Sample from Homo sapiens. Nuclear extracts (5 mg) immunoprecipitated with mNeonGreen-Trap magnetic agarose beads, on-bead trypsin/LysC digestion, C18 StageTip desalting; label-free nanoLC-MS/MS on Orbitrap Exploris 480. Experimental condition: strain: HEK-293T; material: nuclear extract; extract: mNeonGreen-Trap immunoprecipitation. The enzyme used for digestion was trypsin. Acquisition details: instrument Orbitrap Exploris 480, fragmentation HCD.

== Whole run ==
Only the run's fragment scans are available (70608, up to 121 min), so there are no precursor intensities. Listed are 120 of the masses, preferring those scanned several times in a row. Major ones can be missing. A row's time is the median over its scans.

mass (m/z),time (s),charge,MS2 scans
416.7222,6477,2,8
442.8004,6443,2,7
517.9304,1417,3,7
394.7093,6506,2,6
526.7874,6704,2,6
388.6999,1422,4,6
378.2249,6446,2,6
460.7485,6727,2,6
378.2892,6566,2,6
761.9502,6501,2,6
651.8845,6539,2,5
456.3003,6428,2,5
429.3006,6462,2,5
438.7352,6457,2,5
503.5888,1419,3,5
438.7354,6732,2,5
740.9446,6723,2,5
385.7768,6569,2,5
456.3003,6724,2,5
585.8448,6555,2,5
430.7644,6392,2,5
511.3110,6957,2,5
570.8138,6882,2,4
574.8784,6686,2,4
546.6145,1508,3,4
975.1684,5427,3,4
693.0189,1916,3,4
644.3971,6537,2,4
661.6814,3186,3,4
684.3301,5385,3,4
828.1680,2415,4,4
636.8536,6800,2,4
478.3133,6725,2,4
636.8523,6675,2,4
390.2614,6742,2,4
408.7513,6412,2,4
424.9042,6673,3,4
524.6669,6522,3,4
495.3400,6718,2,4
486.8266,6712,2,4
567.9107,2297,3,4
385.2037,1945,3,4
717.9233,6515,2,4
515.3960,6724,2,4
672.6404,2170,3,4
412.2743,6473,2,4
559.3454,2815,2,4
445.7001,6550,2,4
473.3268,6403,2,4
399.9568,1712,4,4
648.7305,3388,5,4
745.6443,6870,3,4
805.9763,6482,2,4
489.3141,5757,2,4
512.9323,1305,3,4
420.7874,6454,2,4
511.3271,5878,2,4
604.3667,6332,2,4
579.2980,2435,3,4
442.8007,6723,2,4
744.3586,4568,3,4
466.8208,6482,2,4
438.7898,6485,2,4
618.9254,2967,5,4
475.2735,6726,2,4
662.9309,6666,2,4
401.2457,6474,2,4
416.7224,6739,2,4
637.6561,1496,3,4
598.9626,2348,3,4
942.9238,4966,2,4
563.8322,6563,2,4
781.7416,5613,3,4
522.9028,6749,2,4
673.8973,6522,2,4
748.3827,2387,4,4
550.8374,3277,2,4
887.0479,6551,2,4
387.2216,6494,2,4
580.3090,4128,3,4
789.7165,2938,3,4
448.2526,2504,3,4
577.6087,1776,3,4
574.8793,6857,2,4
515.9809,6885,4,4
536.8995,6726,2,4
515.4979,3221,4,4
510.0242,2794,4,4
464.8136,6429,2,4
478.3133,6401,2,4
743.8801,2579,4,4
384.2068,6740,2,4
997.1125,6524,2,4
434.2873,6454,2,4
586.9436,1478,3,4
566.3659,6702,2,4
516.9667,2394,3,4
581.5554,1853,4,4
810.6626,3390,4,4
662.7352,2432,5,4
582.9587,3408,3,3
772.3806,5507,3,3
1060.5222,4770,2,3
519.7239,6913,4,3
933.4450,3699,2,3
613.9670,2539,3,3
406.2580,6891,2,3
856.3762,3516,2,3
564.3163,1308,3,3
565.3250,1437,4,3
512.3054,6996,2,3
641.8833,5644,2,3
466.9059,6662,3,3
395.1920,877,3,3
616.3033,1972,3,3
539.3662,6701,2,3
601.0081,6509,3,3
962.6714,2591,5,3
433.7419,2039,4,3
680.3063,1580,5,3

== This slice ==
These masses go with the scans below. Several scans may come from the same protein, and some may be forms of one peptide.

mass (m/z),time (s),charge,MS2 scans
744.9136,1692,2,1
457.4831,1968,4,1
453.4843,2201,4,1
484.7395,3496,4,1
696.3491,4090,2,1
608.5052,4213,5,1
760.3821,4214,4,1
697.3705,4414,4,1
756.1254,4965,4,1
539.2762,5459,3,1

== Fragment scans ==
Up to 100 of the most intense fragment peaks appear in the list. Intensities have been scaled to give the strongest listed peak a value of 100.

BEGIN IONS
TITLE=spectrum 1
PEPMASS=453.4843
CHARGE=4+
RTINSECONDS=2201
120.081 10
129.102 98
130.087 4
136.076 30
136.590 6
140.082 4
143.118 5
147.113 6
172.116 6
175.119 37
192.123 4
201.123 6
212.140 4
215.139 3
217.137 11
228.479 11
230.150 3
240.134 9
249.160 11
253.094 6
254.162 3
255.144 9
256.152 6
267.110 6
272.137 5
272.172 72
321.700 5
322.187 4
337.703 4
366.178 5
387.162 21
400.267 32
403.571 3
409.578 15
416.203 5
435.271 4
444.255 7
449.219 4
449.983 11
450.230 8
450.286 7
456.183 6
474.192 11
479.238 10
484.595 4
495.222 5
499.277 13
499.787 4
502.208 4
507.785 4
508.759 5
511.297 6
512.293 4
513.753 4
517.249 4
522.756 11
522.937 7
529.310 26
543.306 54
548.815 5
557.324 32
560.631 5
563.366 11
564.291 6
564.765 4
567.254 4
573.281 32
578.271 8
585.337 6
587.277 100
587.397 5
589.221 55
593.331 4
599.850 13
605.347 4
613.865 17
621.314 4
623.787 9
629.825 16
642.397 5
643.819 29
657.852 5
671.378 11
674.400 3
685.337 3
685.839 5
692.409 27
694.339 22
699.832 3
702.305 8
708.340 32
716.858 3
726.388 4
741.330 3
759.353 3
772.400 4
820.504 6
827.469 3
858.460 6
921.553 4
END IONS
Peptide: MLDHEYTTKEIFRK (prob. 90%)
From: DNA topoisomerase 1 (TOP1, P11387)
Peak annotations:
120.081: immonium F
129.102: y1-H2O+
130.087: y1-NH3+
136.076: immonium Y
147.113: y1+
217.137: a2+
337.703: y5-H2O++
450.286: y3+
484.595: y11+++
522.937: y12+++
560.631: y13+++
563.366: y4+
593.331: y9++
657.852: y10++
674.400: y5-H2O+
692.409: y5+
726.388: y11++
820.504: y6+
921.553: y7+

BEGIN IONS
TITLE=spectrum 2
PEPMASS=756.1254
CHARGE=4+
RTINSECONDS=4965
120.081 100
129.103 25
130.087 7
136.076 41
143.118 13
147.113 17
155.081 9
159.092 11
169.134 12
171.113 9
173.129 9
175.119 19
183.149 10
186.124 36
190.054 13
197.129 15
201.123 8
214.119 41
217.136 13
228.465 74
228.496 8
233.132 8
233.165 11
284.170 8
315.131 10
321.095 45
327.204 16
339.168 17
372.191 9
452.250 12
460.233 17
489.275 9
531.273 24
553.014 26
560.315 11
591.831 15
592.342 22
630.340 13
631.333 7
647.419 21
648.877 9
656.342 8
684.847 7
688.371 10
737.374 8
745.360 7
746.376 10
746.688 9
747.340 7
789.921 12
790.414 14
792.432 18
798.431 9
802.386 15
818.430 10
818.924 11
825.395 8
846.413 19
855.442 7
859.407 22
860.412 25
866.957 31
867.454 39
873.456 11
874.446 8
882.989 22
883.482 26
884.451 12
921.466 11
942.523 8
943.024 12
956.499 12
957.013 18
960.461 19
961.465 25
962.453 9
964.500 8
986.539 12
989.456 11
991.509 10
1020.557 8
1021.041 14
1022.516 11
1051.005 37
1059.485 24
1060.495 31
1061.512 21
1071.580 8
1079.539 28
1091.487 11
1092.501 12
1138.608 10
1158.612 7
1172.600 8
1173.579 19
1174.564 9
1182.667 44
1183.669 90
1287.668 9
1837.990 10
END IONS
Peptide: [-17.0265]-QLFLDAIHPTEAIFSEDRNTMEPVHK (prob. 90%)
From: HMG box transcription factor BBX (BBX, Q8WY36)
Peak annotations:
120.081: immonium F
129.103: y1-H2O+
130.087: y1-NH3+
147.113: y1+
197.129: a2+
284.170: y2+
372.191: b3+
746.688: y19+++
790.414: b14++
846.413: y22+++
921.466: b8+
1051.005: y18++

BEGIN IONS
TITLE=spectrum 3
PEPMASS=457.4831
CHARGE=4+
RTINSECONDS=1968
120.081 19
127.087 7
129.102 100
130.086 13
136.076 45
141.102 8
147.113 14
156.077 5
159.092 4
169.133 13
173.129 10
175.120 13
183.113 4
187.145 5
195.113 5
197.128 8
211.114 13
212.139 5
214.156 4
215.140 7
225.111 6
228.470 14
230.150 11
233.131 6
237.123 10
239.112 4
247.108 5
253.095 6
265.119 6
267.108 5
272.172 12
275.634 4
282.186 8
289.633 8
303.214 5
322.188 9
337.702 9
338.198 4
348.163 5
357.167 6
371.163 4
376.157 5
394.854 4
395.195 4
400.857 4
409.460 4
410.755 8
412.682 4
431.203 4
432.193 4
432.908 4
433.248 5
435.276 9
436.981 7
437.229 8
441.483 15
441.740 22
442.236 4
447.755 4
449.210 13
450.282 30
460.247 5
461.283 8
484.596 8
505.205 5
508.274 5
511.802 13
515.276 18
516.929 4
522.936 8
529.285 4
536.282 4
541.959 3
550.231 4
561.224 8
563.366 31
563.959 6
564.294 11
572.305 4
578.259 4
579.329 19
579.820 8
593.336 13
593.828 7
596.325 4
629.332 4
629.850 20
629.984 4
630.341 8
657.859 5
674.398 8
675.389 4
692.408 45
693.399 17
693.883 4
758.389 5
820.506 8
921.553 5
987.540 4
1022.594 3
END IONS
Relative to scan 1, this peptide measures about 16.00 Da heavier. Recurring here: that scan's y4+, y5+, y6+, y7+, y9++, y10++, y11+++ and y12+++.
Peptide: M[+15.9949]LDHEYTTKEIFRK (prob. 99%)
From: DNA topoisomerase 1 (TOP1, P11387)
Peak annotations:
120.081: immonium F
129.102: y1-H2O+
130.086: y1-NH3+
136.076: immonium Y
147.113: y1+
197.128: b2-CH4SO+
233.131: a2+
282.186: y4++
303.214: y2+
337.702: y5-H2O++
338.198: y5-NH3++
348.163: a3+
376.157: b3+
410.755: y6++
441.483: prec-CH4SO++++
450.282: y3+
461.283: y7++
484.596: y11+++
511.802: y8++
522.936: y12+++
563.366: y4+
578.259: b5-CH4SO+
593.336: y9++
657.859: y10++
674.398: y5-H2O+
675.389: y5-NH3+
692.408: y5+
820.506: y6+
921.553: y7+
1022.594: y8+

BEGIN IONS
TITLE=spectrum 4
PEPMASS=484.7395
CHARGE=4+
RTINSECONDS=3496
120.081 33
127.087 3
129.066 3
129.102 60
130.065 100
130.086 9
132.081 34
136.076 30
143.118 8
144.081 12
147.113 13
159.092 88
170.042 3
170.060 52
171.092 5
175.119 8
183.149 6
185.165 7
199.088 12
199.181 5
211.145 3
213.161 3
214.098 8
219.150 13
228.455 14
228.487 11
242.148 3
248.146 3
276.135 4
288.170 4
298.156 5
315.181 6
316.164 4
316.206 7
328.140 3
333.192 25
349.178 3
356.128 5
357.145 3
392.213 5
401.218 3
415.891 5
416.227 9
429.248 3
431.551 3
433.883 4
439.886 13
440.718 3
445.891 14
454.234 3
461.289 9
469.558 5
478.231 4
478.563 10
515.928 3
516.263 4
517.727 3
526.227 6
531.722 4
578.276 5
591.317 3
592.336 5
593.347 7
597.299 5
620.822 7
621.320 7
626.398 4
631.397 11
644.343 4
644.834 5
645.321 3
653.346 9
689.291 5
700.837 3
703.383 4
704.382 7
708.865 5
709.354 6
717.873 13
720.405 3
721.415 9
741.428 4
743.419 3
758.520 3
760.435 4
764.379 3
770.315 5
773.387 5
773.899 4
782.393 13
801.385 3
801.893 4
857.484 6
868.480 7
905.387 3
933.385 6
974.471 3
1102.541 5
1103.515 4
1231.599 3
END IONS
Peptide: WWEEERYPEGIKWK (prob. 99%)
From: DNA topoisomerase 1 (TOP1, P11387)
Peak annotations:
129.102: y1-H2O+
130.086: y1-NH3+
136.076: immonium Y
147.113: y1+
159.092: immonium W
315.181: y2-H2O+
316.164: y2-NH3+
333.192: y2+
429.248: y7++
461.289: y3+
531.722: b7-NH3++
631.397: y5+
644.343: y10-H2O++
644.834: y10-NH3++
653.346: y10++
708.865: y11-H2O++
709.354: y11-NH3++
717.873: y11++
760.435: y6+
773.387: y12-H2O++
782.393: y12++
857.484: y7+

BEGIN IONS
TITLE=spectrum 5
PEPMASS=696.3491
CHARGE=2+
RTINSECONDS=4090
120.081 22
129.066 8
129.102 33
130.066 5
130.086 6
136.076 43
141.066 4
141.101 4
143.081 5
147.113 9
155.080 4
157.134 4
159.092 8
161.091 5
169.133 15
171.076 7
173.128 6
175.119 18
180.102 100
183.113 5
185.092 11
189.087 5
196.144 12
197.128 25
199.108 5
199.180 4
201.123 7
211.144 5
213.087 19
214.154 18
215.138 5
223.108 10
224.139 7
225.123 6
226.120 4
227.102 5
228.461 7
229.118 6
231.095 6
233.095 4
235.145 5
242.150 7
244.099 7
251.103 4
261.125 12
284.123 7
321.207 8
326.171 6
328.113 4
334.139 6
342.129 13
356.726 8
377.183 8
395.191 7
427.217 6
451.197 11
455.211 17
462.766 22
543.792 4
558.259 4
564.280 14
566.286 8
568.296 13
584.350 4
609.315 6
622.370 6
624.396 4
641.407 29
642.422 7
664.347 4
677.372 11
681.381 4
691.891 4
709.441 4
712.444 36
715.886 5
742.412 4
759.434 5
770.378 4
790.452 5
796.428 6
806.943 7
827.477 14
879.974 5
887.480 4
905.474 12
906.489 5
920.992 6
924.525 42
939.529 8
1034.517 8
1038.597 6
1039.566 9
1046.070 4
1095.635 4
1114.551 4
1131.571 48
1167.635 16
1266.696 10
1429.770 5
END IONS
Peptide: IM[+15.9949]PEDIIINCSK (prob. 90%)
From: DNA topoisomerase 1 (TOP1, P11387)
Peak annotations:
129.102: y1-H2O+
130.086: y1-NH3+
147.113: y1+
197.128: b2-CH4SO+
261.125: b2+
451.197: y4+
564.280: y5+
566.286: y10++
664.347: prec-CH4SO++
790.452: y7+
905.474: y8+
1034.517: y9+
1114.551: y10-NH3+
1131.571: y10+
Probably co-isolated: QLTSYVGSVRPLVTELDPDAPIRQK [z=4] - b2+ 242.150, y5+ 641.407, y6+ 712.444, y7+ 827.477, y8+ 924.525

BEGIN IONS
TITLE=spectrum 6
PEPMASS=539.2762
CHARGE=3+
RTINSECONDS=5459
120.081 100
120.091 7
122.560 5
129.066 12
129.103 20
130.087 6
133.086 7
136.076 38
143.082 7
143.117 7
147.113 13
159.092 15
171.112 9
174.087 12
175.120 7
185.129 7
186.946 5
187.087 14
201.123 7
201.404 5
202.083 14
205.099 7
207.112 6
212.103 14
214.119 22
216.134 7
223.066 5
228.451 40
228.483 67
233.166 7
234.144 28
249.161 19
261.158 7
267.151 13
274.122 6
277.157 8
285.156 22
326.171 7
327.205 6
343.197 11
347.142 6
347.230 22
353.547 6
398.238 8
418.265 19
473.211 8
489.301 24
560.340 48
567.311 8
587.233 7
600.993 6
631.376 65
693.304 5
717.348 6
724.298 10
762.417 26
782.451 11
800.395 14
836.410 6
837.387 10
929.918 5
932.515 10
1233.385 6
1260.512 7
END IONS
Peptide: NSTSFFGLMAAAALSK (prob. 99%)
From: Solute carrier family 25 member 33 (SLC25A33, Q9BSK2)
Peak annotations:
120.081: immonium F
129.103: y1-H2O+
130.087: y1-NH3+
143.082: int(AA)
143.117: int(GL-CO)
147.113: y1+
171.112: int(GL)
174.087: a2+
185.129: int(AL)
201.123: y4-NH3++
202.083: b2+
205.099: int(FG)
214.119: int(AAA)
216.134: y2-H2O+
234.144: y2+
274.122: int(MAA)
285.156: int(AAAA)
327.205: int(AAAL)
343.197: int(AALS)
347.230: y3+
418.265: y4+
489.301: y5+
560.340: y6+
631.376: y7+
724.298: b7-NH3+
762.417: y8+
837.387: b8-NH3+
932.515: y10+

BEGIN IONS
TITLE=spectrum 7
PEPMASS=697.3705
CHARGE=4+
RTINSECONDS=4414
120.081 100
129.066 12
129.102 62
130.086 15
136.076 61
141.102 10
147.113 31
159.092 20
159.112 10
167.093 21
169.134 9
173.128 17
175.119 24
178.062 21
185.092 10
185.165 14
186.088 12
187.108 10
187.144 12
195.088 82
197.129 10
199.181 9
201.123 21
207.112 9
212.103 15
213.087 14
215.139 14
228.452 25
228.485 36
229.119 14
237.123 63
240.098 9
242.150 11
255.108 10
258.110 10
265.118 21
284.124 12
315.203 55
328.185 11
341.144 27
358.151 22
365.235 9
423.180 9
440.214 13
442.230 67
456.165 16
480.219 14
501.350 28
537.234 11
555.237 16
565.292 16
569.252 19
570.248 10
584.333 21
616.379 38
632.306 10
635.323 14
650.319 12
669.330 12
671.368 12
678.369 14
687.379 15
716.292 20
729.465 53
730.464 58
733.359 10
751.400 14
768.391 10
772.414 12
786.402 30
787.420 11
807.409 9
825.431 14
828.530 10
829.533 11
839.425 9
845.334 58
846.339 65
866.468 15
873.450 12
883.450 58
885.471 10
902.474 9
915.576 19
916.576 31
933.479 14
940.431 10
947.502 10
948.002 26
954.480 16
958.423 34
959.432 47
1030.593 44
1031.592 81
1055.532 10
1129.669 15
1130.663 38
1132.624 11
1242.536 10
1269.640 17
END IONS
Peptide: TYNASITLQQQLKELTAPDENIPAK (prob. 90%)
From: DNA topoisomerase 1 (TOP1, P11387)
Peak annotations:
129.102: y1-H2O+
130.086: y1-NH3+
136.076: immonium Y
147.113: y1+
201.123: y2-NH3+
237.123: a2+
265.118: b2+
284.124: int(APD)
315.203: y3+
442.230: y8++
537.234: b5+
569.252: int(PDENI)
632.306: b6-H2O+
650.319: b6+
671.368: y6+
733.359: b7-H2O+
768.391: y7-H2O+
786.402: y7+
825.431: y15-NH3++
866.468: b15++
883.450: y8+
954.480: y9+
1055.532: y10+
Probably co-isolated: GHYTEGAELVDSVLDVVRK [z=3] - b2+ 195.088, b3+ 358.151, y4+ 501.350, y5+ 616.379, y6+ 729.465, y7+ 828.530, b9+ 958.423, y9+ 1030.593

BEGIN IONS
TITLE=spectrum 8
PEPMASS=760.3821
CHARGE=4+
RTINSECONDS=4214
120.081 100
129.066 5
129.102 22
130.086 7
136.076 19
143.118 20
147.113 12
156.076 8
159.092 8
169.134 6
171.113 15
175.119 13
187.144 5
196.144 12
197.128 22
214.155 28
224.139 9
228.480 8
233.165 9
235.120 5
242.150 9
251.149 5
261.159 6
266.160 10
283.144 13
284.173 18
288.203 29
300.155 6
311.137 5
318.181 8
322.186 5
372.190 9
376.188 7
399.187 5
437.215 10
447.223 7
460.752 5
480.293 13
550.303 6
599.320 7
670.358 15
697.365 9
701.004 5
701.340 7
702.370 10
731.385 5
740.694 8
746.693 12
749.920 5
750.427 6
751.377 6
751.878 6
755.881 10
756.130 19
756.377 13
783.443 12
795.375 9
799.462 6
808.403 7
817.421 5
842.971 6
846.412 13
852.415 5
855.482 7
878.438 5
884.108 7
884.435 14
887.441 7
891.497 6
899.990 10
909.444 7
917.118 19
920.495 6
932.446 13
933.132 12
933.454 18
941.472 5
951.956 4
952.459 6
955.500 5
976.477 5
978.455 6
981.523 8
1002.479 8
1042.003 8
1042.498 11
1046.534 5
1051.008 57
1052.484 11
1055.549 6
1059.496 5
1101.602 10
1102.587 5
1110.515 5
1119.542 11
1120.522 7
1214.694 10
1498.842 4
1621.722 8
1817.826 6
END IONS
Compared with scan 2, the neutral mass is about 17.03 Da heavier. The peaks in common include scan 2's y1+, y2+, y18++, y19+++ and y22+++.
Peptide: QLFLDAIHPTEAIFSEDRNTMEPVHK (prob. 90%)
From: HMG box transcription factor BBX (BBX, Q8WY36)
Peak annotations:
120.081: immonium F
129.102: y1-H2O+
130.086: y1-NH3+
147.113: y1+
169.134: int(PV-CO)
197.128: int(PV)
214.155: a2+
224.139: b2-H2O+
233.165: int(LF-CO)
235.120: int(HP)
242.150: b2+
251.149: int(IH)
261.159: int(LF)
266.160: y2-H2O+
284.173: y2+
300.155: int(LDA)
322.186: int(AIH)
372.190: b3-NH3+
376.188: int(FLD)
399.187: int(PTEA)
437.215: int(DAIH)
447.223: int(FLDA)
460.752: b8-H2O++
480.293: y4+
599.320: b5-H2O+
670.358: b6-H2O+
701.004: y18+++
701.340: y18+++ iso1
746.693: y19+++
755.881: prec-H2O++++
756.130: prec-NH3++++
756.377: prec-NH3++++ iso1
783.443: b7-H2O+
795.375: y13++
846.412: y22+++
878.438: y15-H2O++
884.108: y23+++
884.435: y23+++ iso1
887.441: y15++
920.495: b8-H2O+
933.132: y24+++
951.956: y16++
1002.479: y17++
1042.003: y18-H2O++
1042.498: y18-NH3++
1051.008: y18++
1110.515: y19-H2O++
1119.542: y19++
Probably co-isolated: AVFYNSVNGIIFVHDLTNKK [z=3] - b2+ 171.113, b3+ 318.181, b9+ 952.459, y9+ 1101.602, y10+ 1214.694, y13+ 1498.842

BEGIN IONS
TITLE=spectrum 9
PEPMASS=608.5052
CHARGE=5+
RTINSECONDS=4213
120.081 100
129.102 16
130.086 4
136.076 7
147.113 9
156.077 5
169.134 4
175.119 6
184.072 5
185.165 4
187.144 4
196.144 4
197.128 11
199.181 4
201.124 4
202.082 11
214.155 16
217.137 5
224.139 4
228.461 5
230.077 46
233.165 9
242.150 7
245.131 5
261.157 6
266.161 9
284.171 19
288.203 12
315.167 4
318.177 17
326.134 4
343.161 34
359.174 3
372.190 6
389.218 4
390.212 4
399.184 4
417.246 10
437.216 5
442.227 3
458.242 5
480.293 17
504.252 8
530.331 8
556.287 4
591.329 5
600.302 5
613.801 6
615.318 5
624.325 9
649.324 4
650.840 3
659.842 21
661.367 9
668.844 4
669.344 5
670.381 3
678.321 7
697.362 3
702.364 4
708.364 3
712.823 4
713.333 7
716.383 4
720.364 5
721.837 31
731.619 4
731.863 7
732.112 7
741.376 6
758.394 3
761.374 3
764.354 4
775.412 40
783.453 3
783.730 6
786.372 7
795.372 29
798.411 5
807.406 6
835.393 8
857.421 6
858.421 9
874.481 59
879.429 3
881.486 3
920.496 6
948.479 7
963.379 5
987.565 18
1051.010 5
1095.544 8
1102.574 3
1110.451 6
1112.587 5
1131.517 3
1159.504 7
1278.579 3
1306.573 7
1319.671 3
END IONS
The same neutral mass as scan 8, in a different charge state and at about the same time. Recurring here: scan 8's b2+, y1+, y2+, y4+, y13++ and y18++.
Peptide: QLFLDAIHPTEAIFSEDRNTMEPVHK (prob. 90%)
From: HMG box transcription factor BBX (BBX, Q8WY36)
Peak annotations:
120.081: immonium F
129.102: y1-H2O+
130.086: y1-NH3+
147.113: y1+
214.155: a2+
224.139: b2-H2O+
242.150: b2+
266.161: y2-H2O+
284.171: y2+
372.190: b3-NH3+
389.218: b3+
399.184: int(PTEA)
437.216: int(DAIH)
480.293: y4+
556.287: y9++
591.329: y5-H2O+
600.302: b5-NH3+
613.801: y10++
624.325: b11-H2O++
659.842: b12-H2O++
668.844: b12++
669.344: b12++ iso1
678.321: y11++
716.383: b13-H2O++
721.837: y12++
786.372: y13-H2O++
795.372: y13++
920.496: b8-H2O+
1051.010: y18++
1319.671: b12-NH3+
Probably co-isolated: NDIVNMLVGNK [z=2] - b2+ 230.077, y2+ 261.157, y3+ 318.177, b3+ 343.161, y4+ 417.246, b4+ 442.227, y5+ 530.331, y6+ 661.367, y7+ 775.412, y8+ 874.481, y9+ 987.565

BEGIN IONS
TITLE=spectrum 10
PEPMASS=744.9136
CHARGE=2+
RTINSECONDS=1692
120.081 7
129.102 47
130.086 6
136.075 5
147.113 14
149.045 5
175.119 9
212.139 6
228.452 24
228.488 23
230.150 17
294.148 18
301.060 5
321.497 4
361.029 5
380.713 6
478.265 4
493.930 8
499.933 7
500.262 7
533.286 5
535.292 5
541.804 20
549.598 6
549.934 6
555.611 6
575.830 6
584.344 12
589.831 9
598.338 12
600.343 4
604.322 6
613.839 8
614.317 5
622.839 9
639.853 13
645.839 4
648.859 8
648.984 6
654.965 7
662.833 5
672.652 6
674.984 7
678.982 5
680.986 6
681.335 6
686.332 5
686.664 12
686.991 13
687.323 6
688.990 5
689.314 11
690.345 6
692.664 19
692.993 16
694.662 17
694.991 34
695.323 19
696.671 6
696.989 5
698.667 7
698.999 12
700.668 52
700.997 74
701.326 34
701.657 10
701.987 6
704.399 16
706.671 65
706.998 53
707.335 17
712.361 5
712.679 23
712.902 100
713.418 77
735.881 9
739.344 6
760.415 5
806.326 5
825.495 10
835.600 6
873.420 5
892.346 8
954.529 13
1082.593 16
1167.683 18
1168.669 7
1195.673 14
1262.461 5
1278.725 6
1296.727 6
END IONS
Peptide: KAVQRLEEQLM[+15.9949]K (prob. 90%)
From: DNA topoisomerase 1 (TOP1, P11387)
Peak annotations:
129.102: y1-H2O+
130.086: y1-NH3+
147.113: y1+
230.150: y2-CH4SO+
294.148: y2+
533.286: b9-NH3++
535.292: y4+
541.804: b9++
589.831: b10-NH3++
598.338: b10++
825.495: b7+
954.529: b8+
1082.593: b9+
1167.683: a10+
1195.673: b10+
1278.725: b11-CH4SO+
1296.727: y11-CH4SO+

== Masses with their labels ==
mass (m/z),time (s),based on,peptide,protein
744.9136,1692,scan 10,KAVQRLEEQLM[+15.9949]K,TOP1
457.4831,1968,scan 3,M[+15.9949]LDHEYTTKEIFRK,TOP1
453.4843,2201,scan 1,MLDHEYTTKEIFRK,TOP1
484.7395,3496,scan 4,WWEEERYPEGIKWK,TOP1
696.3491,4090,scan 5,IM[+15.9949]PEDIIINCSK,TOP1
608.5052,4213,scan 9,QLFLDAIHPTEAIFSEDRNTMEPVHK,BBX
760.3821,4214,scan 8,QLFLDAIHPTEAIFSEDRNTMEPVHK,BBX
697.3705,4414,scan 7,TYNASITLQQQLKELTAPDENIPAK,TOP1
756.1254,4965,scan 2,[-17.0265]-QLFLDAIHPTEAIFSEDRNTMEPVHK,BBX
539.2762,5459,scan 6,NSTSFFGLMAAAALSK,SLC25A33

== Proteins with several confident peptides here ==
- Scans 1, 3, 4, 5, 7 and 10: 5 peptides of DNA topoisomerase 1 (TOP1, P11387). These scans cover residues 205-218, 263-276, 377-388, 591-615 and 689-700 of its 765 residues.